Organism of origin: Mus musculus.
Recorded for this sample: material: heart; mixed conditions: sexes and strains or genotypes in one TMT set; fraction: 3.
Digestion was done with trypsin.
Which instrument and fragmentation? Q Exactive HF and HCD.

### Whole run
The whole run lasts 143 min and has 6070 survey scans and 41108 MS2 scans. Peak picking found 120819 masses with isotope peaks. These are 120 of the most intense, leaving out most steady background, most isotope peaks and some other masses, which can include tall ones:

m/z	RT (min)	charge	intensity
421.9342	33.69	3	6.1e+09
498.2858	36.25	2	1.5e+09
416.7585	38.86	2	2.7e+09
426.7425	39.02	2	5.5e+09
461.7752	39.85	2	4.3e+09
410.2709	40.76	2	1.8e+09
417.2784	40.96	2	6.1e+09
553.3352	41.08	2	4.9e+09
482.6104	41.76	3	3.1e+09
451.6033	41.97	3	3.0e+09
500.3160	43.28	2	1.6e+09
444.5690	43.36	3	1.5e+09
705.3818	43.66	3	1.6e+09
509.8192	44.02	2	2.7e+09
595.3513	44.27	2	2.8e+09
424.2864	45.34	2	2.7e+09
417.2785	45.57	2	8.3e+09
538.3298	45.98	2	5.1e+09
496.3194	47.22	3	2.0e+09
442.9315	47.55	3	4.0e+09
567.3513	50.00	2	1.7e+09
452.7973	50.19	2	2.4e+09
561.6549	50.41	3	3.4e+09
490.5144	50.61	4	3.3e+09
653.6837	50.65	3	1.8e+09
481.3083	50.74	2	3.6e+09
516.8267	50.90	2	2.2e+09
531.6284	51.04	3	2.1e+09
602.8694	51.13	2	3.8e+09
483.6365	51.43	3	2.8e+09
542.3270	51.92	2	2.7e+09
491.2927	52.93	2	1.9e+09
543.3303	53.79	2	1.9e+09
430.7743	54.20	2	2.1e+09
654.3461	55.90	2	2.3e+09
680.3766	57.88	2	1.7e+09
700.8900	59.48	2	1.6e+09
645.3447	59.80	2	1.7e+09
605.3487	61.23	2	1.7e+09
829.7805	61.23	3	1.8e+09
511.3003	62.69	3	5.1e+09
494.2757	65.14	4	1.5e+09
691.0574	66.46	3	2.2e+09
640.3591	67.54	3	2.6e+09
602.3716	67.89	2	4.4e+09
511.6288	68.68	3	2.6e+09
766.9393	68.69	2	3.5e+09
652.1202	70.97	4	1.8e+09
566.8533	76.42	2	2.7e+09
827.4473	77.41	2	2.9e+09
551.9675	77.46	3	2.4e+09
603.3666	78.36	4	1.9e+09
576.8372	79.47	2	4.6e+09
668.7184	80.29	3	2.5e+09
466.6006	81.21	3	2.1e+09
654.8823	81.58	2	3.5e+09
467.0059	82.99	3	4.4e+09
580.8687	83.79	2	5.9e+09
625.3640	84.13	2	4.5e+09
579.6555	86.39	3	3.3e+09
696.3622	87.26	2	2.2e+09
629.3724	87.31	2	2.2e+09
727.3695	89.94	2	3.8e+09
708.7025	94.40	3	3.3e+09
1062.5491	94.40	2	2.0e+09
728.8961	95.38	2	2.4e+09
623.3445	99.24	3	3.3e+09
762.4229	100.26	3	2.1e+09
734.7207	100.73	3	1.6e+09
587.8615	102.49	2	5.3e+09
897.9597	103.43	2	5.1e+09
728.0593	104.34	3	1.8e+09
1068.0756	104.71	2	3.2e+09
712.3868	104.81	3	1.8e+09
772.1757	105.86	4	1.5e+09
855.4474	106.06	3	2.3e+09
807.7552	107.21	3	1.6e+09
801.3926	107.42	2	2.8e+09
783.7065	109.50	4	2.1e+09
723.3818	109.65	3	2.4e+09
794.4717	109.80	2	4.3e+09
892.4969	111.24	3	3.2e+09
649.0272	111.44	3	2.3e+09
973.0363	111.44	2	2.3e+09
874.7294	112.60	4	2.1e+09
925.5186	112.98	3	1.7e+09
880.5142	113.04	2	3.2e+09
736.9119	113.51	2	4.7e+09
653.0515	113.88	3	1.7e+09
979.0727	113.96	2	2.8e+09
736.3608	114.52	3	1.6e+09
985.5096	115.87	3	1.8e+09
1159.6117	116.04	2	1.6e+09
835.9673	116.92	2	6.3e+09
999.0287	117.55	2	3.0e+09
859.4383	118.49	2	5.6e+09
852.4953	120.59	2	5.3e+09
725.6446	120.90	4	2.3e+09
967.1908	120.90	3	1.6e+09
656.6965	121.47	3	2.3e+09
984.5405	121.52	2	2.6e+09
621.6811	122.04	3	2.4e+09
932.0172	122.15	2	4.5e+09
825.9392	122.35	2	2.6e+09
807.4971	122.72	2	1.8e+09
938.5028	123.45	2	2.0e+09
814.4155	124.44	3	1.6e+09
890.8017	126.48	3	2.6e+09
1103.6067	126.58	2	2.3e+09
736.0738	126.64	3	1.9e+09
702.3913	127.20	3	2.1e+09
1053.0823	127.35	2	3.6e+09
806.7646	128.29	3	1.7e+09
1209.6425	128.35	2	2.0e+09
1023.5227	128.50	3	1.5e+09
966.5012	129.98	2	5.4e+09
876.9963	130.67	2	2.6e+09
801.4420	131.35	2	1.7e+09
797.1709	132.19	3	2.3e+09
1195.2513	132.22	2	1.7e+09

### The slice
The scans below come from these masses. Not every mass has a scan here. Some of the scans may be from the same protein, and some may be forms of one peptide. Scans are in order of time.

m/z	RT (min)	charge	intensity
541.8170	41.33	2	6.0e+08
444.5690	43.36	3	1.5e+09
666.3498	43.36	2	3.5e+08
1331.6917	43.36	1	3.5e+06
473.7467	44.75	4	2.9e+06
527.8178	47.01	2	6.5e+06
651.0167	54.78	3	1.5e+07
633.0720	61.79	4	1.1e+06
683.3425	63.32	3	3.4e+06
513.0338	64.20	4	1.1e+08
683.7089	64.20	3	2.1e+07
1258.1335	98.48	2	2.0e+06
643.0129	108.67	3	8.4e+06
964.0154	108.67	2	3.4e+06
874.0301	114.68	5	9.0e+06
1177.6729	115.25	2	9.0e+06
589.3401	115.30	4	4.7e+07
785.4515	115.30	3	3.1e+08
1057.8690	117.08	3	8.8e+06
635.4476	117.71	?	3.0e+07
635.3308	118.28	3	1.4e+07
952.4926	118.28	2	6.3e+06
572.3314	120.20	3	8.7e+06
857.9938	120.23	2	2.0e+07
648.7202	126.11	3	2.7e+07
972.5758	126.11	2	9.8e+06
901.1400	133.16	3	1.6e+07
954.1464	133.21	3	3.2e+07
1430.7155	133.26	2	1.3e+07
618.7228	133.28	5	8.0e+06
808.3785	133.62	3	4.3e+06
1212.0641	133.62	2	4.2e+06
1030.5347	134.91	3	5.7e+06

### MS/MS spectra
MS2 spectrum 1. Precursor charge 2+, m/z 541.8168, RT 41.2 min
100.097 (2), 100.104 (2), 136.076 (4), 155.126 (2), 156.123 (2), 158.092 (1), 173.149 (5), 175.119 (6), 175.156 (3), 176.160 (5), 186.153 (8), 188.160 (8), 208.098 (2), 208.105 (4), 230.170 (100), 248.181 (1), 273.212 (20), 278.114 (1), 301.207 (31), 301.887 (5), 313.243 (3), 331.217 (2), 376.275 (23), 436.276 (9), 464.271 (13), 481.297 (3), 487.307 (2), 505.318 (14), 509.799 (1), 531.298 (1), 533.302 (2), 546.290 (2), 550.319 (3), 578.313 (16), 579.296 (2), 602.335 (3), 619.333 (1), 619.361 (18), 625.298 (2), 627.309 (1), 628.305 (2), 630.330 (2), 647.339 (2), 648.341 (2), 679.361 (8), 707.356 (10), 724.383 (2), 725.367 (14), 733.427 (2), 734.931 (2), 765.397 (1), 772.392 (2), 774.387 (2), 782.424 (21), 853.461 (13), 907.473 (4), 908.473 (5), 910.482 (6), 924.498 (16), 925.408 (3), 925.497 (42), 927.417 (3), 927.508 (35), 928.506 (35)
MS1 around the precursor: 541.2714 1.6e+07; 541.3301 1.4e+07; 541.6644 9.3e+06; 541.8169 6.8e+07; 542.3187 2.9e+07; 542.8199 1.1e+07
Shortlist: not identified

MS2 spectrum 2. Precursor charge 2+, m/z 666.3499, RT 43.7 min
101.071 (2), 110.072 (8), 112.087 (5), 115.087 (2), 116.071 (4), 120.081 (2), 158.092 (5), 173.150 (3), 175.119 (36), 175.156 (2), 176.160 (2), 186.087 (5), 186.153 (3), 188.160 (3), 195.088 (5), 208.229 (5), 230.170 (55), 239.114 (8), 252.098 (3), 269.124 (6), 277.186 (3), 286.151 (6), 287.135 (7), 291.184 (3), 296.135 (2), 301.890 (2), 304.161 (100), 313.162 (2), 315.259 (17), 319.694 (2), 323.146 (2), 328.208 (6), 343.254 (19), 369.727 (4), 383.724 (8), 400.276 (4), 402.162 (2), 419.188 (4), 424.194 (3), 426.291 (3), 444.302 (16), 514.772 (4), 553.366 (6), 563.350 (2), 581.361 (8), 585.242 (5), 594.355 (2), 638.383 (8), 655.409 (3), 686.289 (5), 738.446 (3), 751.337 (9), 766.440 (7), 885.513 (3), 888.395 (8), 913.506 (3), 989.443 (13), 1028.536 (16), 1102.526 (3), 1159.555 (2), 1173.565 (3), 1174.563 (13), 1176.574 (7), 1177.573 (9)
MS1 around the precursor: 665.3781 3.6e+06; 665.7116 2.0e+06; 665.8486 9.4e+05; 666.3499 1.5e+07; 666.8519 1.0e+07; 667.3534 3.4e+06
Shortlist:
1. (tmt)-ITHGQFDER, 99%
Fragment ions:
immonium Q	101.071
immonium H	110.072
immonium R-NH3	112.087
immonium F	120.081
y1-NH3	158.092
y1	175.119
int. GQ	186.087
int. HG	195.088
whole tag	230.170
int. TH	239.114
y2-H2O	286.151
y2-NH3	287.135
int. THG	296.135
y2	304.161
a1	315.259
b4++	319.694
int. HGQ	323.146
b1	343.254
b5++	383.724
y3-NH3	402.162
y3	419.188
int. THGQ	424.194
b2-H2O	426.291
b2	444.302
b7++	514.772
a3	553.366
b3-H2O	563.350
b3	581.361
b4	638.383
a5	738.446
y6	751.337
b5	766.440
a6	885.513
y7	888.395
b6	913.506
y8	989.443
b7	1028.536

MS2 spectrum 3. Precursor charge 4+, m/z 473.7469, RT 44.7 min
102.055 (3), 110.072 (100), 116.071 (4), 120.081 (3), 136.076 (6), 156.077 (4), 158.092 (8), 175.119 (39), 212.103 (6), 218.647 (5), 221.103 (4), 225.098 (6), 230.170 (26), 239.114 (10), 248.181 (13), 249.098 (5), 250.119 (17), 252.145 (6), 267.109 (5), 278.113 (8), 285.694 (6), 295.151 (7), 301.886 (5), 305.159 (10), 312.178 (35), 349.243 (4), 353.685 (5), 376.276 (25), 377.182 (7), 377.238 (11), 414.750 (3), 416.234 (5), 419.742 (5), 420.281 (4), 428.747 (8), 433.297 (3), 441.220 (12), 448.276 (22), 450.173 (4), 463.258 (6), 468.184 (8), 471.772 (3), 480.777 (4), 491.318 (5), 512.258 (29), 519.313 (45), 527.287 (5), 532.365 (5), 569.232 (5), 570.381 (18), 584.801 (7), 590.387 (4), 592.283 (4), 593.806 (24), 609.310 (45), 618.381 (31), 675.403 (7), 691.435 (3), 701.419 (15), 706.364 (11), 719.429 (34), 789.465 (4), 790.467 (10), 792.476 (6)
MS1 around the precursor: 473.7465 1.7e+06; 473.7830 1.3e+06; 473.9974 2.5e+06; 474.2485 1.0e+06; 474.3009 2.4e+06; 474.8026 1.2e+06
Shortlist:
1. (tmt)-FAAVTHSQDPPAEHR, 99%
Fragment ions:
immonium E	102.055
immonium H	110.072
immonium F	120.081
y1-NH3	158.092
y1	175.119
int. TH-H2O	221.103
int. HS	225.098
whole tag	230.170
int. TH	239.114
int. EH-H2O	249.098
int. EH	267.109
y2-NH3	295.151
y5++	305.159
y2	312.178
a1	349.243
y6++	353.685
b1	377.238
b6-H2O++	419.742
a2	420.281
b6++	428.747
y3	441.220
b2	448.276
b7-H2O++	463.258
int. HSQD	468.184
a3	491.318
y4	512.258
b3	519.313
b8-H2O++	527.287
b9-H2O++	584.801
a4	590.387
y5-NH3	592.283
b9++	593.806
y5	609.310
b4	618.381
a5	691.435
b5-H2O	701.419
y6	706.364
b5	719.429

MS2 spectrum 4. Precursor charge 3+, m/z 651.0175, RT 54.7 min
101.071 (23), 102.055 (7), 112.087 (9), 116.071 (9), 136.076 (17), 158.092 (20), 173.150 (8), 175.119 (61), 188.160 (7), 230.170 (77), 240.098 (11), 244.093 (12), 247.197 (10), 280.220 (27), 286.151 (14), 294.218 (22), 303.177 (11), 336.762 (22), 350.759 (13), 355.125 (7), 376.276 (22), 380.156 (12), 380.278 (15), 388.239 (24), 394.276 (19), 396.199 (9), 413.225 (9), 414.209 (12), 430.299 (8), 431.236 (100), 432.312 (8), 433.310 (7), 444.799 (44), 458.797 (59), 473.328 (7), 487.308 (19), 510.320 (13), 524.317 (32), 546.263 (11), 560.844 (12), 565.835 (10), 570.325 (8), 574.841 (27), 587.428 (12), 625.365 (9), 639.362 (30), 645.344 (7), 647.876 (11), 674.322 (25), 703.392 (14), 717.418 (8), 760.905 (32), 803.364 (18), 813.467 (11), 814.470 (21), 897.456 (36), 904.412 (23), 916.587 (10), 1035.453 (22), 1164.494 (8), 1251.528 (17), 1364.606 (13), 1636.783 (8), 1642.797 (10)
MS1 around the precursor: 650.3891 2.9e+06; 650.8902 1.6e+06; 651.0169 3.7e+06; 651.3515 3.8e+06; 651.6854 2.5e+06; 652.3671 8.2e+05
Shortlist:
1. (tmt)-K(tmt)LSEMTEQDQQR, 99%
Fragment ions:
immonium Q	101.071
immonium E	102.055
immonium R-NH3	112.087
y1-NH3	158.092
y1	175.119
whole tag	230.170
int. QD	244.093
y2-NH3	286.151
b1++	294.218
y2	303.177
b2++	350.759
b3++	394.276
y3-H2O	413.225
y3-NH3	414.209
y3	431.236
b4++	458.797
b5++	524.317
y4	546.263
b6-H2O++	565.835
b6++	574.841
b1	587.428
b7++	639.362
precursor-NH3+++	645.344
y5	674.322
b8++	703.392
b9++	760.905
y6	803.364
y7	904.412
b4	916.587
y8	1035.453
y9	1164.494
y10	1251.528
y11	1364.606

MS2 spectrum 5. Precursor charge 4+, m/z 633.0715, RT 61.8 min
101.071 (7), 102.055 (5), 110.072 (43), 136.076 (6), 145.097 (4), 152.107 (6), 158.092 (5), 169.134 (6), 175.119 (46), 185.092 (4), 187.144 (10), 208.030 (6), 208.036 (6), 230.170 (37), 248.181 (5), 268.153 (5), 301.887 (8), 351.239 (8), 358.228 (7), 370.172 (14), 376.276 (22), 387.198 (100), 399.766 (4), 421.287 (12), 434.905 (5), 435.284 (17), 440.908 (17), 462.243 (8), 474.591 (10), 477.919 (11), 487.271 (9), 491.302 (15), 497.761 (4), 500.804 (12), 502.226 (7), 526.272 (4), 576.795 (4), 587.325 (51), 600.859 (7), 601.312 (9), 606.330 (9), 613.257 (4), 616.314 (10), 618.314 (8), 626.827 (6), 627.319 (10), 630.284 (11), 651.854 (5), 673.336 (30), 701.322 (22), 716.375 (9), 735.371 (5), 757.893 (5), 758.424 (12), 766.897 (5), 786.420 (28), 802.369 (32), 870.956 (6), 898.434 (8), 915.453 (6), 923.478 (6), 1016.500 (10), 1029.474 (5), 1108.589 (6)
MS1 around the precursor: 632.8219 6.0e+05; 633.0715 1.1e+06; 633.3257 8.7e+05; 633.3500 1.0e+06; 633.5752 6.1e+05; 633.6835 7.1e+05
Shortlist:
1. (tmt)-QEEGLHAGTM(ox)LTTLTAQDPDR, 90%
Fragment ions:
immonium Q	101.071
immonium E	102.055
immonium H	110.072
y1-NH3	158.092
y1	175.119
whole tag	230.170
b1	358.228
y3-NH3	370.172
y3	387.198
b6++	462.243
b2	487.271
b7++	497.761
y4	502.226
b8++	526.272
b9++	576.795
y5-NH3	613.257
b3	616.314
y5	630.284
b4	673.336
y6	701.322
a5	758.424
b5	786.420
y7	802.369
y8-NH3	898.434
y8	915.453
b6	923.478
y9	1016.500

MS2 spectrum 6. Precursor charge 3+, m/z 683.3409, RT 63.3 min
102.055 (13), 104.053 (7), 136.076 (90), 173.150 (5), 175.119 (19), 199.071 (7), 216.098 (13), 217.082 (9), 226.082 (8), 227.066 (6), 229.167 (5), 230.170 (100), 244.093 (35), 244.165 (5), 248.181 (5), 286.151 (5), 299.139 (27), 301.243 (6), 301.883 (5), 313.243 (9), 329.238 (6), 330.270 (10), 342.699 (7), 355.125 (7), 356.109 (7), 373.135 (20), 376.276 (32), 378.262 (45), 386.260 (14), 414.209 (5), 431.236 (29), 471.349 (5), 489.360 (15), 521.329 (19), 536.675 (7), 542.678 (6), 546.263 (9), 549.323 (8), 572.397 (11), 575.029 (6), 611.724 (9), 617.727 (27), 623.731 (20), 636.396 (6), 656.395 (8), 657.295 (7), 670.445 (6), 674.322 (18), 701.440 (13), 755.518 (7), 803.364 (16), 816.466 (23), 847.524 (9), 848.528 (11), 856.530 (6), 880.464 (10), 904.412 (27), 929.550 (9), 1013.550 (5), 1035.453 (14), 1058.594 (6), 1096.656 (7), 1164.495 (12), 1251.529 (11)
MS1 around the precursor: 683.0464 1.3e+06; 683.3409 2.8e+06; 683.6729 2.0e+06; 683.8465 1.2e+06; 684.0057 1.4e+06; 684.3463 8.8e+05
Against scan 4, the neutral mass is about 96.97 Da heavier. Recurring here: that scan's y3, y4, y5, y6, y7, y8, y9 and y10. Shifted by that mass, divided by the ion's charge: scan 4's b1++ to 342.699 (b3++ here), b4 to 1013.550 (b6 here).
Shortlist:
1. YYK(tmt)LSEMTEQDQQR, 98%
Fragment ions:
immonium E	102.055
immonium M	104.053
immonium Y	136.076
y1	175.119
whole tag	230.170
y2-NH3	286.151
a2	299.139
b3++	342.699
int. EQD-H2O	355.125
int. EQD	373.135
y3-NH3	414.209
y3	431.236
y4	546.263
a3	656.395
y5-NH3	657.295
y5	674.322
y6	803.364
y7	904.412
b6	1013.550
y8	1035.453
y9	1164.495
y10	1251.529

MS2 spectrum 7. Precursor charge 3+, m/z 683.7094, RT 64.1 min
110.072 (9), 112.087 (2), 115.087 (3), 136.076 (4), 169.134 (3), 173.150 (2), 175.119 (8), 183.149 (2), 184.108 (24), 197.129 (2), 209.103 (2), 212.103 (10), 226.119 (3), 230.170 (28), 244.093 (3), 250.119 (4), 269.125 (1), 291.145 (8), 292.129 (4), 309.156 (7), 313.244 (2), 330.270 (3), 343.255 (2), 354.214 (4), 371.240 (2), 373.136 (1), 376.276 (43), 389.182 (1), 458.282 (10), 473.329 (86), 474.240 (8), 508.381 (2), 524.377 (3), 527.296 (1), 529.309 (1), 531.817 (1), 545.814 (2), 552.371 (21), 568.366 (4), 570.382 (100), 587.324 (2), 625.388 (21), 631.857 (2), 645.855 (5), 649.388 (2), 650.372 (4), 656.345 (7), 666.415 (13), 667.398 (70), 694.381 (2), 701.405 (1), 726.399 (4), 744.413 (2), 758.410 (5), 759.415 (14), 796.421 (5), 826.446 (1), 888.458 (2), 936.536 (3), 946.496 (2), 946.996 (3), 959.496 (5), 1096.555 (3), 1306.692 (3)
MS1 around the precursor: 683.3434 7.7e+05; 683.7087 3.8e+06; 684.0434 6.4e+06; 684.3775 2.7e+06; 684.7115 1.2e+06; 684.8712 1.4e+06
Shortlist:
1. (tmt)-LDERPIHAEPQYPVR, 99%
Fragment ions:
immonium H	110.072
immonium R-NH3	112.087
immonium Y	136.076
y1	175.119
whole tag	230.170
b1	343.255
y3-NH3	354.214
y3	371.240
b2	458.282
b7++	545.814
b3	587.324
b9++	645.855
b10++	694.381
b4-NH3	726.399
b11++	758.410
y6	759.415
y13++	796.421
y7	888.458
b6-NH3	936.536
y8	959.496
y9	1096.555
y11	1306.692

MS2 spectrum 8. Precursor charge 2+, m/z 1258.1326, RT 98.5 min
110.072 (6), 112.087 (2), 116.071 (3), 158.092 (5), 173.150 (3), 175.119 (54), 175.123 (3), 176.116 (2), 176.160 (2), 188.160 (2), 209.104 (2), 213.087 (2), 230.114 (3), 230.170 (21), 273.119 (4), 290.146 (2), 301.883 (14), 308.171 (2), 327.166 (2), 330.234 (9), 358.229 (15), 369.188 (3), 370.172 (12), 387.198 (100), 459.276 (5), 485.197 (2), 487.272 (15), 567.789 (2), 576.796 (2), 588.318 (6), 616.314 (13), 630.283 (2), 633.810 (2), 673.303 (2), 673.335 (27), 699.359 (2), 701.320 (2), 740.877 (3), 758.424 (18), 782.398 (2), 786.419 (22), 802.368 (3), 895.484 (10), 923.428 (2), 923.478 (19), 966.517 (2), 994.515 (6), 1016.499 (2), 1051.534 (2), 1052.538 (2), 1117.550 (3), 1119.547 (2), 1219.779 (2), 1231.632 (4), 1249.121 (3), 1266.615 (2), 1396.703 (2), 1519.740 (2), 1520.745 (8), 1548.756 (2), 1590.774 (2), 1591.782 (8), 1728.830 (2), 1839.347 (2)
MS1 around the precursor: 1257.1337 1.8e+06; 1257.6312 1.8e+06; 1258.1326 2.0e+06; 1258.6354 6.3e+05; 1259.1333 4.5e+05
Shortlist:
1. (tmt)-QEEGLHAGTMLTTLTAQDPDR picked at isotope +2, 99%
Fragment ions:
immonium H	110.072
immonium R-NH3	112.087
y1-NH3	158.092
y1	175.119
int. HA	209.104
int. DP	213.087
int. AGT	230.114
whole tag	230.170
y2-NH3	273.119
y2	290.146
int. GLH	308.171
a1	330.234
b1	358.229
y3-H2O	369.188
y3-NH3	370.172
y3	387.198
a2	459.276
y4-NH3	485.197
b2	487.272
a3	588.318
b3	616.314
y5	630.283
b4	673.335
y6	701.320
a5	758.424
b5	786.419
y7	802.368
a6	895.484
b6	923.478
a7	966.517
b7	994.515
y9	1016.499
b8	1051.534
b8 13C	1052.538
y10	1117.550
b11	1396.703
y14	1519.740
y14 13C	1520.745
y15	1590.774
y15 13C	1591.782

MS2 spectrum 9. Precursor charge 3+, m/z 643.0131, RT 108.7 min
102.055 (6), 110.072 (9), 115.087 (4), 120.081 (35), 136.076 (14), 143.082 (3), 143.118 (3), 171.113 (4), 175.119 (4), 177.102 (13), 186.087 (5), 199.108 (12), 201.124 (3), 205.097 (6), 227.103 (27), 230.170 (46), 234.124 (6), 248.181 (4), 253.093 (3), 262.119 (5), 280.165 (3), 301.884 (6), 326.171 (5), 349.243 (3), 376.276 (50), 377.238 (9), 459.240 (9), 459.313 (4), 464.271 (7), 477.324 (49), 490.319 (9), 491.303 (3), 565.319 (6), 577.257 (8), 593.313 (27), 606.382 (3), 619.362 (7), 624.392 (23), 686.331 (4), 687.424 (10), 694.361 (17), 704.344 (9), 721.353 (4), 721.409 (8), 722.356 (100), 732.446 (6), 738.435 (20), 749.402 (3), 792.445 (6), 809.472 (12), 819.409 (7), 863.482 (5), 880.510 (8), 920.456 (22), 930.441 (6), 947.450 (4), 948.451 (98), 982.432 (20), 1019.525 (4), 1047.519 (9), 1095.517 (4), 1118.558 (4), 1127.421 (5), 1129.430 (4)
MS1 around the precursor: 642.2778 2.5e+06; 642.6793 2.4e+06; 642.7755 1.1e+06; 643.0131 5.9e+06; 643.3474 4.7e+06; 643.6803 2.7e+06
Shortlist:
1. (tmt)-FSEEPEVAANFTK(tmt), 99%
Fragment ions:
immonium E	102.055
int. AA-CO	115.087
immonium F	120.081
int. AA	143.082
int. VA-CO	143.118
int. VA	171.113
int. AN	186.087
int. EP-CO	199.108
int. EP	227.103
whole tag	230.170
int. NF-CO	234.124
int. NF	262.119
int. PEV	326.171
a1	349.243
y1	376.276
b1	377.238
y2-H2O	459.313
b2	464.271
y2	477.324
a3	565.319
b3	593.313
y3-H2O	606.382
y3	624.392
a4	694.361
b4-H2O	704.344
y4-NH3	721.409
b4	722.356
y4	738.435
y5-NH3	792.445
y5	809.472
b5	819.409
y6-NH3	863.482
y6	880.510
a6	920.456
b6-H2O	930.441
b6	948.451
a7	1019.525
b7	1047.519
b8	1118.558

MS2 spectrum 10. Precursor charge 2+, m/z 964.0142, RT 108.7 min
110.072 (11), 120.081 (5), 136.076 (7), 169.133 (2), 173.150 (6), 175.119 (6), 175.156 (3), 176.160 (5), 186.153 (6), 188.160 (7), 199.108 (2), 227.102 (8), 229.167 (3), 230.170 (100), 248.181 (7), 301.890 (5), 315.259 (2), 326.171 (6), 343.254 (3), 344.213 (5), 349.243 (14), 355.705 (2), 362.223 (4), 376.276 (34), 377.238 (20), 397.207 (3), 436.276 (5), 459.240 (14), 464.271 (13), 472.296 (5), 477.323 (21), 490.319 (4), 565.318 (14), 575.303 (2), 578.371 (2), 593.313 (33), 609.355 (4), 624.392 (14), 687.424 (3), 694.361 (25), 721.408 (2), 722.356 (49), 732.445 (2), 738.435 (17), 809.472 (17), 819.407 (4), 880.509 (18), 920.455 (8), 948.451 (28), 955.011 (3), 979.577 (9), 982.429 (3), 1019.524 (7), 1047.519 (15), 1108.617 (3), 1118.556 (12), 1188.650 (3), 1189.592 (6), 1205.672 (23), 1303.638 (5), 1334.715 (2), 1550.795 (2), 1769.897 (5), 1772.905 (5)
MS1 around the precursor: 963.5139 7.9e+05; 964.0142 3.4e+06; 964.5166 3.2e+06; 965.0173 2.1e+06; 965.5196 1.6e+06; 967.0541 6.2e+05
The same neutral mass as scan 9, at another charge and at about the same time. Shared peaks include that scan's b7, b8, y1, y2, y3, y4, y5 and y6.
Shortlist:
1. (tmt)-FSEEPEVAANFTK(tmt), 99%
Fragment ions:
immonium F	120.081
int. EP-CO	199.108
int. EP	227.102
whole tag	230.170
int. PEV	326.171
a1	349.243
y1	376.276
b1	377.238
int. PEVA	397.207
a2	436.276
b2	464.271
y2	477.323
a3	565.318
b3-H2O	575.303
b3	593.313
y3	624.392
a4	694.361
y4-NH3	721.408
b4	722.356
y4	738.435
y5	809.472
b5	819.407
y6	880.509
a6	920.455
b6	948.451
precursor-H2O++	955.011
y7	979.577
a7	1019.524
b7	1047.519
y8	1108.617
b8	1118.556
y9-NH3	1188.650
b9	1189.592
y9	1205.672
b10	1303.638
y10	1334.715
y12	1550.795

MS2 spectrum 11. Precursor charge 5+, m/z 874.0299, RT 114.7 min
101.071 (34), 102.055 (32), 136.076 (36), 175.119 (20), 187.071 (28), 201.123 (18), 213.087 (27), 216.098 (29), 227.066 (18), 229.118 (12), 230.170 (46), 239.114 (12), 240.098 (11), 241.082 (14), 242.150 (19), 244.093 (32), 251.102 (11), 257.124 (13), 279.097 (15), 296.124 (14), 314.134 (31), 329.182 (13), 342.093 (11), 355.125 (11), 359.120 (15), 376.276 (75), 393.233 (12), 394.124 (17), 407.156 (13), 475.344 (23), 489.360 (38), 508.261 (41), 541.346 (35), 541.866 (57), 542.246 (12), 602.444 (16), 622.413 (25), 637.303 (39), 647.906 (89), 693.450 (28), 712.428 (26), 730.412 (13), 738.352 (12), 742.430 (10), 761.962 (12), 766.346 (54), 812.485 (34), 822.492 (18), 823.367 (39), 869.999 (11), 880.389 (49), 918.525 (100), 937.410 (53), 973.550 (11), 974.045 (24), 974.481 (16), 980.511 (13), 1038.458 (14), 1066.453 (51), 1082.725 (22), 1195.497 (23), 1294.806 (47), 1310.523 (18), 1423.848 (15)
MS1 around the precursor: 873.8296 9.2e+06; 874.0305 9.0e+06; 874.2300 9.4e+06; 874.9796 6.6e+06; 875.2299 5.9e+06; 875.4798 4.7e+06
Shortlist:
1. (tmt)-YDEEGGGEEDQDYDLSQLQQPDTVEPDAIK(tmt)PVGIR picked at isotope +2, 95%
Fragment ions:
immonium Q	101.071
immonium E	102.055
immonium Y	136.076
y1	175.119
int. EG	187.071
int. LS	201.123
int. PD	213.087
int. SQ	216.098
int. DL	229.118
whole tag	230.170
int. QL	242.150
int. DQ	244.093
int. DY-CO	251.102
int. QQ	257.124
int. DY	279.097
int. PDT-H2O	296.124
int. PDT	314.134
int. LSQ	329.182
int. DQD	359.120
b1	393.233
int. DYD	394.124
int. QDY	407.156
b2	508.261
y5	541.346
y8++	541.866
int. PDTVE	542.246
b3	637.303
y10++	647.906
y11++	712.428
a4	738.352
y12++	761.962
b4	766.346
y13++	812.485
b5	823.367
y14++	869.999
b6	880.389
y15++	918.525
b7	937.410
y16-H2O++	973.550
y16-NH3++	974.045
a8	1038.458
b8	1066.453
y8	1082.725
b9	1195.497
y10	1294.806
b10	1310.523
y11	1423.848

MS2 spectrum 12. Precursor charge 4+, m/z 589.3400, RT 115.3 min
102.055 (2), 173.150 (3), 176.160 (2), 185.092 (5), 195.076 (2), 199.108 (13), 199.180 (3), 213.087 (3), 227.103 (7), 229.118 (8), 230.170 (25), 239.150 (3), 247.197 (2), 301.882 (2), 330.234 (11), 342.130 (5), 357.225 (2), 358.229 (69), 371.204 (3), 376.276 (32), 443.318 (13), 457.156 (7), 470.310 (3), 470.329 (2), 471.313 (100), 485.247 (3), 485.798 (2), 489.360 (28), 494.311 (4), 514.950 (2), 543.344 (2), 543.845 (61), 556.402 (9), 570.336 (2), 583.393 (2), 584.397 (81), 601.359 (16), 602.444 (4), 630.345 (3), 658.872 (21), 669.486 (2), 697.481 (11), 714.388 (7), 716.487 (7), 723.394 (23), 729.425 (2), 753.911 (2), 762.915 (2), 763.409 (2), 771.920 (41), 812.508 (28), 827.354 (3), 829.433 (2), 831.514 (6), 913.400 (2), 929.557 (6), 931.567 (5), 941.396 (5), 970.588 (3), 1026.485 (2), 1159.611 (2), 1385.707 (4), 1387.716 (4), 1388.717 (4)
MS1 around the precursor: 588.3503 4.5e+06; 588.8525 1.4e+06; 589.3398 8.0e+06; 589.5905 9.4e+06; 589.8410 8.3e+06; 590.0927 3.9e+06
Shortlist:
1. (tmt)-QLLIDPEDDVRDNILK(tmt), 99%
Fragment ions:
immonium E	102.055
int. DP-CO	185.092
int. PE-CO	199.108
int. DP	213.087
int. PE	227.103
int. ID	229.118
whole tag	230.170
a1	330.234
int. DPE	342.130
b1	358.229
int. DVR	371.204
y1	376.276
a2	443.318
int. DPED	457.156
b2	471.313
int. VRDN	485.247
y6-NH3++	485.798
y2	489.360
y6++	494.311
y11+++	514.950
y7++	543.845
a3	556.402
b3	584.397
y8++	601.359
y3	602.444
y9++	658.872
a4	669.486
b4	697.481
y10-H2O++	714.388
y4	716.487
y10++	723.394
b11-NH3++	753.911
y11-H2O++	762.915
y11-NH3++	763.409
y11++	771.920
b5	812.508
y12++	829.433
y5	831.514
y6-NH3	970.588

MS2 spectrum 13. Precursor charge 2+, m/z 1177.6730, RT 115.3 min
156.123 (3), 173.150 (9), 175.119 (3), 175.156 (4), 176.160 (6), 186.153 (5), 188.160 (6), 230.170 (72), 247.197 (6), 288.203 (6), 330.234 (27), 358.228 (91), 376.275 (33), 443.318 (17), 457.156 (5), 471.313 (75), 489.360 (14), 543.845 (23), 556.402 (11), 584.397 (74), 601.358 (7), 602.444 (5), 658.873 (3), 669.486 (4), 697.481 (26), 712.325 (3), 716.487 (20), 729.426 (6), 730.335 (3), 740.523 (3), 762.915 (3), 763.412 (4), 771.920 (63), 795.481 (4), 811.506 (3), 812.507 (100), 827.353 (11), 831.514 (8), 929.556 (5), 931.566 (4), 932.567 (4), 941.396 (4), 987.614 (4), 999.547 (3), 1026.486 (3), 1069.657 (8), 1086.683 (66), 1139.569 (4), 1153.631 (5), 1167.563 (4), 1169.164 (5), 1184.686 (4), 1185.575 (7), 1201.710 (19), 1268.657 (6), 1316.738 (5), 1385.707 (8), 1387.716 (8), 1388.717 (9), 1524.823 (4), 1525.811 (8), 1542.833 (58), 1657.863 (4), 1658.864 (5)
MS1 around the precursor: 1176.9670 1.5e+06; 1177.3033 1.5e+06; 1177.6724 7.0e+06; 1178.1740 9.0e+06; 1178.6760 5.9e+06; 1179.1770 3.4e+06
Same neutral mass as scan 12, at another charge and at about the same time. Recurring here: that scan's y1, y2, y3, y4, y5, y8++, y9++ and y11++.
Shortlist:
1. (tmt)-QLLIDPEDDVRDNILK(tmt), 99%
Fragment ions:
whole tag	230.170
a1	330.234
b1	358.228
y1	376.275
a2	443.318
int. DPED	457.156
b2	471.313
y2	489.360
a3	556.402
b3	584.397
y8++	601.358
y3	602.444
y9++	658.873
a4	669.486
b4	697.481
int. PEDDVR	712.325
y4	716.487
y11-H2O++	762.915
y11-NH3++	763.412
y11++	771.920
b5-NH3	795.481
b5	812.507
y5	831.514
y6	987.614
y7-NH3	1069.657
y7	1086.683
b8	1153.631
precursor-NH3++	1169.164
y8-NH3	1184.686
y8	1201.710
b9	1268.657
y9	1316.738
y11-H2O	1524.823
y11-NH3	1525.811
y11	1542.833
y12	1657.863
y12 13C	1658.864

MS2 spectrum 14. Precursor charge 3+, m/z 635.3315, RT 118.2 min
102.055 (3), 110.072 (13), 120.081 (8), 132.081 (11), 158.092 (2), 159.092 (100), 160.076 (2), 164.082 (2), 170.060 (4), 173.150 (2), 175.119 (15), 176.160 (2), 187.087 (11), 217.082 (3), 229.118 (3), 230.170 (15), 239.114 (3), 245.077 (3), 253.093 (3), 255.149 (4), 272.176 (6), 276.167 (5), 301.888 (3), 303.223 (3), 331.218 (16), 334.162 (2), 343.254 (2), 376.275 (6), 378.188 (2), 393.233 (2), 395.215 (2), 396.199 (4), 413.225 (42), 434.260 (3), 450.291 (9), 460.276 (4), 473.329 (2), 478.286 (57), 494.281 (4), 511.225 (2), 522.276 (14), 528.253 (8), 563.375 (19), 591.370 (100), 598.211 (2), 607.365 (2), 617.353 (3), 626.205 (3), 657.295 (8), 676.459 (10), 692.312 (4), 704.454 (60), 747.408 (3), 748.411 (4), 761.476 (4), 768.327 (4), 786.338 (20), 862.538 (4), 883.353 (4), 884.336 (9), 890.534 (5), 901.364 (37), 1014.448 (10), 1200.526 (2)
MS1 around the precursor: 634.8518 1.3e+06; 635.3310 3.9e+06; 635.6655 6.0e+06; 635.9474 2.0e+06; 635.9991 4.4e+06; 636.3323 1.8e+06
Shortlist:
1. (tmt)-TFLIWIN(deam)EEDHTR, 99%
Fragment ions:
immonium E	102.055
immonium H	110.072
immonium F	120.081
y1-NH3	158.092
immonium W	159.092
y1	175.119
int. N(deam)E-CO	217.082
int. IN(deam)	229.118
whole tag	230.170
int. HT	239.114
int. N(deam)E	245.077
int. DH	253.093
y2	276.167
a1	303.223
b1	331.218
y3-H2O	395.215
y3-NH3	396.199
y3	413.225
a2	450.291
b2-H2O	460.276
b2	478.286
y4-NH3	511.225
y4	528.253
a3	563.375
b3	591.370
y5	657.295
a4	676.459
b4	704.454
y6-H2O	768.327
y6	786.338
a5	862.538
y7-H2O	883.353
y7-NH3	884.336
b5	890.534
y7	901.364
y8	1014.448
y9	1200.526

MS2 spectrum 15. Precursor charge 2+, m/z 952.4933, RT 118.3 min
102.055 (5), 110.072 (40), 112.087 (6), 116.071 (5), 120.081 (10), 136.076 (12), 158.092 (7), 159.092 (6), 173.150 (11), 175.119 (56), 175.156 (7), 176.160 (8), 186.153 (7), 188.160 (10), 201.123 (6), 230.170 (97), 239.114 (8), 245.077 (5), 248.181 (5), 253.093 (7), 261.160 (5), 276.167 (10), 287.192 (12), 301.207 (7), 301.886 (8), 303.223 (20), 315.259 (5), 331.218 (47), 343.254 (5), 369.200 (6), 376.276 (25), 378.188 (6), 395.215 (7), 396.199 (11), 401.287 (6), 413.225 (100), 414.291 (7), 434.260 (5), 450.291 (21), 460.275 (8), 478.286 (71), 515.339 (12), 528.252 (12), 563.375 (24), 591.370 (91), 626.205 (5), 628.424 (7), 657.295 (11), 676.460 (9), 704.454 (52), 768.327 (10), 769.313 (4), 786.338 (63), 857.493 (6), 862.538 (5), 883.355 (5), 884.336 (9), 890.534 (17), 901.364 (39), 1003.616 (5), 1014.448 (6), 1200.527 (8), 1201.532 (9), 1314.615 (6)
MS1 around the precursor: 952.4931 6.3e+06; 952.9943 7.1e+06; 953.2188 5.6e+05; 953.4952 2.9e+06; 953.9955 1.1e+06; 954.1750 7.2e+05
The same neutral mass as scan 14, in a different charge state and at about the same time. Shared peaks include that scan's y2, y3, y4, y5, y6, y7, y8 and y9.
Shortlist:
1. (tmt)-TFLIWIN(deam)EEDHTR, 99%
Fragment ions:
immonium E	102.055
immonium H	110.072
immonium R-NH3	112.087
immonium F	120.081
y1-NH3	158.092
immonium W	159.092
y1	175.119
whole tag	230.170
int. HT	239.114
int. N(deam)E	245.077
int. DH	253.093
int. FL	261.160
y2	276.167
a1	303.223
b1	331.218
y3-H2O	395.215
y3-NH3	396.199
y3	413.225
a2	450.291
b2-H2O	460.275
b2	478.286
y4	528.252
a3	563.375
b3	591.370
y5	657.295
a4	676.460
b4	704.454
y6-H2O	768.327
y6-NH3	769.313
y6	786.338
a5	862.538
y7-H2O	883.355
y7-NH3	884.336
b5	890.534
y7	901.364
b6	1003.616
y8	1014.448
y9	1200.527
y9 13C	1201.532

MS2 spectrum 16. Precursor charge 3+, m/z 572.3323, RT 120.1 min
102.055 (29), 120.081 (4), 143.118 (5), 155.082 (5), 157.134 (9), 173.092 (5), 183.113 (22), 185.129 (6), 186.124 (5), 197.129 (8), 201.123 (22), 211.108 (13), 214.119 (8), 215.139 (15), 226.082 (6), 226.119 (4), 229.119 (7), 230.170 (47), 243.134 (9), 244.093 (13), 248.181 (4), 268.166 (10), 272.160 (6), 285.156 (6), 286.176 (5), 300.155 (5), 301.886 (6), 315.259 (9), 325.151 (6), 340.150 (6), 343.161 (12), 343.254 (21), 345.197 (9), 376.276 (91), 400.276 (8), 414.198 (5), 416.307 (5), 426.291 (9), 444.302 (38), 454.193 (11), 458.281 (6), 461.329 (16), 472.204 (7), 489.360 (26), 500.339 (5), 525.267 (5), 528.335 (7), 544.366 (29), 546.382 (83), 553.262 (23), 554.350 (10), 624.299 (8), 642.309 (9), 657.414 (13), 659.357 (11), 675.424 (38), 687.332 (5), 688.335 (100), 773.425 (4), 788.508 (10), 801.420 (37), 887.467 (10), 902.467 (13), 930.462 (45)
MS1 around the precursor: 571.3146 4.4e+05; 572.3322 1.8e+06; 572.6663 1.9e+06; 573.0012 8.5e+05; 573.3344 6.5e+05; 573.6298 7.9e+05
Shortlist:
1. EVENVAITALEGLK(tmt), 99%
Fragment ions:
a1	102.055
a2	201.123
b2-H2O	211.108
b2	229.119
whole tag	230.170
int. AIT-H2O	268.166
int. NVA	285.156
int. AIT	286.176
int. LEG	300.155
int. VEN-H2O	325.151
b3-H2O	340.150
int. VEN	343.161
y1	376.276
int. ENVA	414.198
b4-H2O	454.193
b4	472.204
y2	489.360
y8-H2O++	528.335
y3	546.382
b5-H2O	553.262
b6-H2O	624.299
b6	642.309
y4-H2O	657.414
y4	675.424
y5	788.508

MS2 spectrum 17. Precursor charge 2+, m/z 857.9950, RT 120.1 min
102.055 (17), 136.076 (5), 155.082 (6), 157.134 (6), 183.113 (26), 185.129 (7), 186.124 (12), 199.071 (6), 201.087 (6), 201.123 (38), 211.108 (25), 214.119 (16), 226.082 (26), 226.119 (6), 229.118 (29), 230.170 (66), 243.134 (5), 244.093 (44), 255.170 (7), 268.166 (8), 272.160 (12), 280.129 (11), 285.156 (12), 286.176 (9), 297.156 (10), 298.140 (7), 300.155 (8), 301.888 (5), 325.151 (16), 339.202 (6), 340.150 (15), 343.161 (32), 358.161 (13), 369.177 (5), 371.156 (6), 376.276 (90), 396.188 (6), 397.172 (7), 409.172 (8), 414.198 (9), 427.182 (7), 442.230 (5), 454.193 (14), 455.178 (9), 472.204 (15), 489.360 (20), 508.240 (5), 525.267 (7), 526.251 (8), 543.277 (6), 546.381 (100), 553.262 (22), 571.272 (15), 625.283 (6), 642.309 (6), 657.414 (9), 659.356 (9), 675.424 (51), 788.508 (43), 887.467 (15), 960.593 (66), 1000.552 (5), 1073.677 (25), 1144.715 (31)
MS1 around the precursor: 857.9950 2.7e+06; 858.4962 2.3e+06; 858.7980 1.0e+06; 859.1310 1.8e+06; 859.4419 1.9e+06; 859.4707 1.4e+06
Same neutral mass as scan 16, at another charge and at about the same time. Shared peaks include scan 16's b2, b4, b6, y1, y2, y3, y4 and y5.
Shortlist:
1. EVENVAITALEGLK(tmt), 99%
Fragment ions:
a1	102.055
int. AI-CO	157.134
int. AI	185.129
int. NV-CO	186.124
a2	201.123
b2-H2O	211.108
int. NV	214.119
int. EN-H2O	226.082
b2	229.118
whole tag	230.170
int. LE	243.134
int. EN	244.093
int. AIT-H2O	268.166
int. NVA	285.156
int. AIT	286.176
int. LEG	300.155
int. VEN-H2O	325.151
b3-H2O	340.150
int. VEN	343.161
b3	358.161
y1	376.276
int. ENVA	414.198
int. VENV	442.230
b4-H2O	454.193
b4-NH3	455.178
b4	472.204
y2	489.360
a5	543.277
y3	546.381
b5-H2O	553.262
b5	571.272
b6-NH3	625.283
b6	642.309
y4-H2O	657.414
y4	675.424
y5	788.508
y7	960.593
y8	1073.677
y9	1144.715

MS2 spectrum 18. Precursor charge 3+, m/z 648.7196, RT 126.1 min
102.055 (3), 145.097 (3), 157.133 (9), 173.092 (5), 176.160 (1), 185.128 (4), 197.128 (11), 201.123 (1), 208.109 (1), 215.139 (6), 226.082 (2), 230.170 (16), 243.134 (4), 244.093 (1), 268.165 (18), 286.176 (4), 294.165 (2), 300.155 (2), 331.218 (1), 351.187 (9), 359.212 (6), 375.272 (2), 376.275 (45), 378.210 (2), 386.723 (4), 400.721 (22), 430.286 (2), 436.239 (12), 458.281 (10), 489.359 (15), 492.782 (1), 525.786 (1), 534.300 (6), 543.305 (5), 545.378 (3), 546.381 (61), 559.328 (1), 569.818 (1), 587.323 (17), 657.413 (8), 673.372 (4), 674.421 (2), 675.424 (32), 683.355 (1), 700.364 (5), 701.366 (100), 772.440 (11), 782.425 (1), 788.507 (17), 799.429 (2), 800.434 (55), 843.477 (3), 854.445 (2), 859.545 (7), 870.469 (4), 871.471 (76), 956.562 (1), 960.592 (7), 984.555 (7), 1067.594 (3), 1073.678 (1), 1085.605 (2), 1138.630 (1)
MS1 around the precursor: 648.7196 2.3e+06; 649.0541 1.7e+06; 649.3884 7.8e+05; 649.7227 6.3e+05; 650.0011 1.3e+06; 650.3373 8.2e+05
Compared with scan 17, the neutral mass is about 229.16 Da heavier. Recurring here: scan 17's y1, y2, y3, y4, y5, y7 and y8. Moved by the same mass: scan 17's b2 to 458.281, b3 to 587.323, b4 to 701.366, b5 to 800.434, b6 to 871.471.
Shortlist:
1. (tmt)-EVENVAITALEGLK(tmt), 99%
Fragment ions:
immonium E	102.055
int. TA-CO	145.097
int. AI-CO	157.133
int. TA	173.092
int. AI	185.128
int. IT-H2O	197.128
int. IT	215.139
int. EN-H2O	226.082
whole tag	230.170
int. LE	243.134
int. EN	244.093
int. AIT-H2O	268.165
int. AIT	286.176
int. LEG	300.155
a1	331.218
b1	359.212
y1	376.275
a2	430.286
b2	458.281
y2	489.359
y3	546.381
a3	559.328
b3	587.323
y4-H2O	657.413
a4	673.372
y4	675.424
b4-H2O	683.355
b4	701.366
a5	772.440
b5-H2O	782.425
y5	788.507
b5	800.434
a6	843.477
b6-NH3	854.445
y6	859.545
b6	871.471
a7	956.562
y7	960.592
b7	984.555
b8-H2O	1067.594
y8	1073.678
b8	1085.605
b9-H2O	1138.630

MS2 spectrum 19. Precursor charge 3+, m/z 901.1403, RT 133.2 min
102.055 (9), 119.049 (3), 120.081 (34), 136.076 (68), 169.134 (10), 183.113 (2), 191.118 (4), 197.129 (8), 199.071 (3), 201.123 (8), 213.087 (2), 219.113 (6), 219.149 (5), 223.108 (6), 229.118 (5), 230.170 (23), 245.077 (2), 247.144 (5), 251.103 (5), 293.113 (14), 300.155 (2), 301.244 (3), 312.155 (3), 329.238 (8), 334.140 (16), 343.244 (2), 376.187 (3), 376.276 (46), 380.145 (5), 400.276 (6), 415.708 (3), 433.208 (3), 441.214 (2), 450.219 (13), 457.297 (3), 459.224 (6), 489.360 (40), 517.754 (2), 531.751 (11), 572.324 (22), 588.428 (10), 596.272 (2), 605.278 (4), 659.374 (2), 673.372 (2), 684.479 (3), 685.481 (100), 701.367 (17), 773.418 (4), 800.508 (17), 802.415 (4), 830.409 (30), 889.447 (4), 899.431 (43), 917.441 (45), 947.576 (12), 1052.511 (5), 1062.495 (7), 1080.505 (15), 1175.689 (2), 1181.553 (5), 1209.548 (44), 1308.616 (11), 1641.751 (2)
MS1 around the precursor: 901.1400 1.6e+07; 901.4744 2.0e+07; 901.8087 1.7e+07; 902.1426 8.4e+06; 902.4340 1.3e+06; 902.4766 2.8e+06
Shortlist:
1. (tmt)-VAGDEESYEVFADLFDPVIK(tmt), 99%
Fragment ions:
immonium E	102.055
immonium F	120.081
immonium Y	136.076
int. PV-CO	169.134
int. FA-CO	191.118
int. PV	197.129
int. EV-CO	201.123
int. DP	213.087
int. FA	219.113
int. VF-CO	219.149
int. SY-CO	223.108
int. EV	229.118
whole tag	230.170
int. DE	245.077
int. VF	247.144
int. SY	251.103
int. YE	293.113
int. ADL	300.155
a1	301.244
int. DPV	312.155
b1	329.238
int. FAD	334.140
y4++	343.244
int. EVF	376.187
y1	376.276
int. ESY	380.145
b2	400.276
int. VFAD	433.208
b3	457.297
int. FDPV	459.224
y2	489.360
b4	572.324
y3	588.428
a5	673.372
y4	685.481
b5	701.367
y5	800.508
a6	802.415
b6	830.409
a7	889.447
b7-H2O	899.431
b7	917.441
y6	947.576
a8	1052.511
b8-H2O	1062.495
b8	1080.505
y8	1175.689
a9	1181.553
b9	1209.548
b10	1308.616
b13	1641.751

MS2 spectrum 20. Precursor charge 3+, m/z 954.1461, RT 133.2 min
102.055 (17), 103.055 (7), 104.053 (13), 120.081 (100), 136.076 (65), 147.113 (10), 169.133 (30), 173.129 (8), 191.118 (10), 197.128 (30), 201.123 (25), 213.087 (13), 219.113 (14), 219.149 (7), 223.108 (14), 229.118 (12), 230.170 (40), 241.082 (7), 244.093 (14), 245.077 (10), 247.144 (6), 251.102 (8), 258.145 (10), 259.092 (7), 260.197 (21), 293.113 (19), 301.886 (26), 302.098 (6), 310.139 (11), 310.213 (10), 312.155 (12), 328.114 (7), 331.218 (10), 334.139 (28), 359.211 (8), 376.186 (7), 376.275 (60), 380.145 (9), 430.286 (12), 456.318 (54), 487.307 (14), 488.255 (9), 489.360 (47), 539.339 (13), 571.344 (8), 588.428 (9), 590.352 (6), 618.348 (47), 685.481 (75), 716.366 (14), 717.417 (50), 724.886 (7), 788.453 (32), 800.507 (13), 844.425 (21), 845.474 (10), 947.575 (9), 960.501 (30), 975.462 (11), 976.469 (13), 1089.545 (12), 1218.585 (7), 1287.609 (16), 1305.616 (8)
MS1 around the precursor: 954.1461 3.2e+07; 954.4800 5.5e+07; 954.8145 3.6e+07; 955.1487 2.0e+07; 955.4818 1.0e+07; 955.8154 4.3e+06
Relative to scan 19, the neutral mass is about 159.02 Da heavier. Recurring here: that scan's y1, y2, y3, y4, y5 and y6. Moved by the same mass: that scan's b1 to 488.255 (b5 here).
Shortlist:
1. TVGMVAGDEESYEVFADLFDPVIK(tmt), 90%
Fragment ions:
immonium E	102.055
immonium M	104.053
immonium F	120.081
immonium Y	136.076
a2	173.129
b2	201.123
whole tag	230.170
int. AGD	244.093
b3	258.145
int. GDE	302.098
int. PVI	310.213
int. DPV	312.155
int. FAD	334.139
int. EVF	376.186
y1	376.275
int. ESY	380.145
b5	488.255
y2	489.360
y3	588.428
y4	685.481
y5	800.507
y6	947.575

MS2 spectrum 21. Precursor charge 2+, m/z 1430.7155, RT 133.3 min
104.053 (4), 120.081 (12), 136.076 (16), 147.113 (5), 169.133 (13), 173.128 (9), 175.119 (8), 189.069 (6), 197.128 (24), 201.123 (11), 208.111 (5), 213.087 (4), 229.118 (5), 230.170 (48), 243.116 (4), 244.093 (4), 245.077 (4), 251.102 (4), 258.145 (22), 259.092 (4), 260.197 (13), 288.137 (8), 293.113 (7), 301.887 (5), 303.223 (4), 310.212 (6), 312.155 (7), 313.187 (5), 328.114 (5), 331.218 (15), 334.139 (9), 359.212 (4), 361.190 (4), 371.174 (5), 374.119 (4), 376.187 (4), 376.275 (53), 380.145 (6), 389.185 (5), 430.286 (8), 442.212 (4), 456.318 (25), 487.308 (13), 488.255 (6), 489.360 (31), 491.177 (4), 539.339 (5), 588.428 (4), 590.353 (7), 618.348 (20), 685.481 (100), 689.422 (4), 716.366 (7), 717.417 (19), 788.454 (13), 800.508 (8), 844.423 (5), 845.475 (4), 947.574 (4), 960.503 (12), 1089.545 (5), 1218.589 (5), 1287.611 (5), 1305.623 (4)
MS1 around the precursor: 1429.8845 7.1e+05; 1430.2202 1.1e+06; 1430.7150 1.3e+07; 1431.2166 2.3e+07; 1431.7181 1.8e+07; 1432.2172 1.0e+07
The same neutral mass as scan 20, at another charge and at about the same time. Recurring here: scan 20's b3, b5, y1, y2, y3, y4, y5 and y6.
Shortlist:
1. TVGMVAGDEESYEVFADLFDPVIK(tmt), 90%
Fragment ions:
immonium M	104.053
immonium F	120.081
immonium Y	136.076
int. PV-CO	169.133
a2	173.128
int. GM	189.069
int. PV	197.128
b2	201.123
int. DP	213.087
int. EV	229.118
whole tag	230.170
int. AGD	244.093
int. DE	245.077
int. SY	251.102
b3	258.145
int. EE	259.092
int. VGM	288.137
int. YE	293.113
int. PVI	310.212
int. DPV	312.155
int. FAD	334.139
a4	361.190
b4-H2O	371.174
int. DEE	374.119
int. EVF	376.187
y1	376.275
int. ESY	380.145
b4	389.185
b5	488.255
y2	489.360
y3	588.428
y4	685.481
y5	800.508
y6	947.574

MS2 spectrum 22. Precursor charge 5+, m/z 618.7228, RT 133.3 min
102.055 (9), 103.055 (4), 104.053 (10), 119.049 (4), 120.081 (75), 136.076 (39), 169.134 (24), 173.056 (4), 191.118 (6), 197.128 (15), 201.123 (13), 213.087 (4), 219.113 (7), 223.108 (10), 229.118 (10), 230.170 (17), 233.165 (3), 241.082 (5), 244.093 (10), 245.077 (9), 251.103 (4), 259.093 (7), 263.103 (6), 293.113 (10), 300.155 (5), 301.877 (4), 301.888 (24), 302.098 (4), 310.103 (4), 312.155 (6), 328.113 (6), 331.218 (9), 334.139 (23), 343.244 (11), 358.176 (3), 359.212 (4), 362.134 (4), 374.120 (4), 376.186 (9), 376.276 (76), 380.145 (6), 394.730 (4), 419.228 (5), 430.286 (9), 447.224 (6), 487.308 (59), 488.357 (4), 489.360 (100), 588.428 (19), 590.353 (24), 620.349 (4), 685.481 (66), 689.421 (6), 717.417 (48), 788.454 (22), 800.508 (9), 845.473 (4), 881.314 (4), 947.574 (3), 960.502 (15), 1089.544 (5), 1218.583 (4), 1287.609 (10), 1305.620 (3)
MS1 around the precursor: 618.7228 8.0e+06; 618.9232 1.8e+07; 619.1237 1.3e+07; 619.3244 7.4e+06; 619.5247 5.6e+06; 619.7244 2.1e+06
Against scan 20, this peptide measures about 229.16 Da heavier. Recurring here: that scan's y1, y2, y3, y4, y5 and y6. Shifted by that mass: that scan's b2 to 430.286, b3 to 487.308, b5 to 717.417.
Shortlist:
1. (tmt)-TVGMVAGDEESYEVFADLFDPVIK(tmt), 99%
Fragment ions:
immonium E	102.055
immonium M	104.053
immonium F	120.081
immonium Y	136.076
int. PV-CO	169.134
int. GD	173.056
int. FA-CO	191.118
int. PV	197.128
int. EV-CO	201.123
int. DP	213.087
int. FA	219.113
int. SY-CO	223.108
int. EV	229.118
whole tag	230.170
int. EE-H2O	241.082
int. AGD	244.093
int. DE	245.077
int. SY	251.103
int. EE	259.093
int. FD	263.103
int. YE	293.113
int. ADL	300.155
int. GDE	302.098
int. DPV	312.155
b1	331.218
int. FAD	334.139
y4++	343.244
int. EVF-H2O	358.176
int. ESY-H2O	362.134
int. DEE	374.120
int. EVF	376.186
y1	376.276
int. ESY	380.145
b2	430.286
int. EVFA	447.224
b3	487.308
y2	489.360
y3	588.428
y4	685.481
a5	689.421
b5	717.417
b6	788.454
y5	800.508
b7	845.473
y6	947.574
b8	960.502
b9	1089.544
b10	1218.583
b11-H2O	1287.609
b11	1305.620

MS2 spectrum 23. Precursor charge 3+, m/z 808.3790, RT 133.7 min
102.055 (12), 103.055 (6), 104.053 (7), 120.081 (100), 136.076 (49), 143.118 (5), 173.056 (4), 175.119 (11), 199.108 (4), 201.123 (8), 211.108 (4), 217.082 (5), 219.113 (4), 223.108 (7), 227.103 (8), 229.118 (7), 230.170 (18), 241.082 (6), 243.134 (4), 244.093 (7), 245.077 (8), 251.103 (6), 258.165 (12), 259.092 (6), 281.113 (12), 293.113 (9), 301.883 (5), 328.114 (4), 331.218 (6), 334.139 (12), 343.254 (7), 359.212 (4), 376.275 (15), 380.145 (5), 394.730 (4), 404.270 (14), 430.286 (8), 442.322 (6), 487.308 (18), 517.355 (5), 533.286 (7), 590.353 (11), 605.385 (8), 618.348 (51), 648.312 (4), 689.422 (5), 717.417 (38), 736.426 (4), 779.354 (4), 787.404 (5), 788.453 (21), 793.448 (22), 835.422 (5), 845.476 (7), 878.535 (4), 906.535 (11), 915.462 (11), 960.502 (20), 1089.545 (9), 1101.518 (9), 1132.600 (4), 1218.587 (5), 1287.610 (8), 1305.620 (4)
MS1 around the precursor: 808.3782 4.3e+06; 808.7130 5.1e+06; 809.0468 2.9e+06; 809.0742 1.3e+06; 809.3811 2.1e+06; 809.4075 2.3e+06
Compared with scan 22, this peptide measures about 666.46 Da lighter. The peaks in common include that scan's b3, b5, b6, b7, b8, b9, b10 and b11. Moved by the same mass: that scan's y6 to 281.113 (y2 here).
Shortlist:
1. (tmt)-TVGMVAGDEESYEVFADLFD, 99%
Fragment ions:
immonium E	102.055
immonium M	104.053
immonium F	120.081
immonium Y	136.076
int. GD	173.056
int. EV-CO	201.123
int. EV-H2O	211.108
int. ES	217.082
int. FA	219.113
int. SY-CO	223.108
int. EV	229.118
whole tag	230.170
int. EE-H2O	241.082
int. AGD	244.093
int. DE	245.077
int. SY	251.103
int. EE	259.092
y2	281.113
int. YE	293.113
b1	331.218
int. FAD	334.139
int. ESY	380.145
b2	430.286
b3	487.308
a4	590.353
b4	618.348
a5	689.422
b5	717.417
b6	788.453
b7	845.476
b8	960.502
b9	1089.545
b10	1218.587
b11-H2O	1287.610
b11	1305.620

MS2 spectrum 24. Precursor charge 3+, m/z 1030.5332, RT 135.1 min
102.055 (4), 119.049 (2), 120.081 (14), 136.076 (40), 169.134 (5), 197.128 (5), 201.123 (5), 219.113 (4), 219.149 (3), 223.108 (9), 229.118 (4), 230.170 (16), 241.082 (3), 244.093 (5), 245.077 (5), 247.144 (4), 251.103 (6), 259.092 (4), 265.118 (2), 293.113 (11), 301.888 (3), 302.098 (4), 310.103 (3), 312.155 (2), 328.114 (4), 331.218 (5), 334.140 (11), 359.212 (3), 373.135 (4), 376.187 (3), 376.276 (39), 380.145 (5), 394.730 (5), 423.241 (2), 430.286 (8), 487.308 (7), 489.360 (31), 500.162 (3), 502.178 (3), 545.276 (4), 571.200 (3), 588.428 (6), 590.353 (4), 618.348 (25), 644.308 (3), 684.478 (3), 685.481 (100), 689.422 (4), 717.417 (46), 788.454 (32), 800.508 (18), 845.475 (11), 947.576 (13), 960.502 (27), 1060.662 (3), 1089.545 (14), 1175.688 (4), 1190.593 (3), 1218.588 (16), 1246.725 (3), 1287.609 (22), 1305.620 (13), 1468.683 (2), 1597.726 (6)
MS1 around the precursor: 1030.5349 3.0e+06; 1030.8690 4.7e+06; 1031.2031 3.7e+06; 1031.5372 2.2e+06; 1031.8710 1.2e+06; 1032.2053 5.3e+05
The same neutral mass as scan 22, at another charge, but 2 min later. The peaks in common include scan 22's b10, b11, y1, y2, y3, y4, y5 and y6.
Shortlist:
1. (tmt)-TVGMVAGDEESYEVFADLFDPVIK(tmt), 99%
Fragment ions:
immonium E	102.055
immonium F	120.081
immonium Y	136.076
int. PV-CO	169.134
int. PV	197.128
int. EV-CO	201.123
int. FA	219.113
int. VF-CO	219.149
int. SY-CO	223.108
int. EV	229.118
whole tag	230.170
int. EE-H2O	241.082
int. AGD	244.093
int. DE	245.077
int. VF	247.144
int. SY	251.103
int. EE	259.092
int. YE-CO	265.118
int. YE	293.113
int. GDE	302.098
int. DPV	312.155
b1	331.218
int. FAD	334.140
int. AGDE	373.135
int. EVF	376.187
y1	376.276
int. ESY	380.145
b2	430.286
b3	487.308
y2	489.360
y3	588.428
a4	590.353
b4	618.348
y4	685.481
a5	689.422
b5	717.417
b6	788.454
y5	800.508
b7	845.475
y6	947.576
b8	960.502
y7	1060.662
b9	1089.545
y8	1175.688
a10	1190.593
b10	1218.588
y9	1246.725
b11-H2O	1287.609
b11	1305.620
b12	1468.683
b13	1597.726

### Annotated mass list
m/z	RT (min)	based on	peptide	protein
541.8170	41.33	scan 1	no label	-
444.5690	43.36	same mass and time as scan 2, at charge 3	(tmt)-ITHGQFDER	Ckmt2
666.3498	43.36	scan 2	(tmt)-ITHGQFDER	Ckmt2
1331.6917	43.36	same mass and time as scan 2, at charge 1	(tmt)-ITHGQFDER	Ckmt2
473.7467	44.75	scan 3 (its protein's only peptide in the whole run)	(tmt)-FAAVTHSQDPPAEHR	Mfsd10 (rests on one peptide)
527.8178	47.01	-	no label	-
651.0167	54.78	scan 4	(tmt)-K(tmt)LSEMTEQDQQR	Ckmt2
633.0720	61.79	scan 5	(tmt)-QEEGLHAGTM(ox)LTTLTAQDPDR	Cdh2
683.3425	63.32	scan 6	YYK(tmt)LSEMTEQDQQR	Ckmt2
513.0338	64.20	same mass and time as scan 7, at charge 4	(tmt)-LDERPIHAEPQYPVR	Cdh2
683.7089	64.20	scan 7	(tmt)-LDERPIHAEPQYPVR	Cdh2
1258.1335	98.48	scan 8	(tmt)-QEEGLHAGTMLTTLTAQDPDR picked at isotope +2	Cdh2
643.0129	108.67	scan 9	(tmt)-FSEEPEVAANFTK(tmt)	Nop56
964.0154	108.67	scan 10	(tmt)-FSEEPEVAANFTK(tmt)	Nop56
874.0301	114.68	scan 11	(tmt)-YDEEGGGEEDQDYDLSQLQQPDTVEPDAIK(tmt)PVGIR picked at isotope +2	Cdh2
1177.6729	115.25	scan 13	(tmt)-QLLIDPEDDVRDNILK(tmt)	Cdh2 (or a close relative)
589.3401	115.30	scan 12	(tmt)-QLLIDPEDDVRDNILK(tmt)	Cdh2 (or a close relative)
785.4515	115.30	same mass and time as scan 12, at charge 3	(tmt)-QLLIDPEDDVRDNILK(tmt)	Cdh2 (or a close relative)
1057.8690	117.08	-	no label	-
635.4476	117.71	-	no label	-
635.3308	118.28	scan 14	(tmt)-TFLIWIN(deam)EEDHTR	Ckmt2
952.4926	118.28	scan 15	(tmt)-TFLIWIN(deam)EEDHTR	Ckmt2
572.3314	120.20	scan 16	EVENVAITALEGLK(tmt)	Ckmt2
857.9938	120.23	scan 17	EVENVAITALEGLK(tmt)	Ckmt2
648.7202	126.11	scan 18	(tmt)-EVENVAITALEGLK(tmt)	Ckmt2
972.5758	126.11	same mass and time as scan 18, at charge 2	(tmt)-EVENVAITALEGLK(tmt)	Ckmt2
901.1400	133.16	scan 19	(tmt)-VAGDEESYEVFADLFDPVIK(tmt)	Ckmt2
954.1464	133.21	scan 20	TVGMVAGDEESYEVFADLFDPVIK(tmt)	Ckmt2
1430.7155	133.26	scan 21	TVGMVAGDEESYEVFADLFDPVIK(tmt)	Ckmt2
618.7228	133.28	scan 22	(tmt)-TVGMVAGDEESYEVFADLFDPVIK(tmt)	Ckmt2
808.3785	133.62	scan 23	(tmt)-TVGMVAGDEESYEVFADLFD	Ckmt2
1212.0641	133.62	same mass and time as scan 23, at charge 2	(tmt)-TVGMVAGDEESYEVFADLFD	Ckmt2
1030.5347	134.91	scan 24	(tmt)-TVGMVAGDEESYEVFADLFDPVIK(tmt)	Ckmt2

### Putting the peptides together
- Scans 2, 4, 6, 14, 15, 16, 17, 18, 19, 20, 21, 22, 23 and 24: 8 peptides of Creatine kinase S-type, mitochondrial (Ckmt2, Q6P8J7). These scans cover residues 105-128, 150-158, 187-200, 207-220 and 258-270 of its 419 residues.
- Scans 5, 7, 8, 11, 12 and 13: 4 peptides of Cadherin-2 (Cdh2, P15116). These scans cover residues 506-526, 757-807 and 809-823 of its 906 residues. 1 of the peptides could also come from a close relative.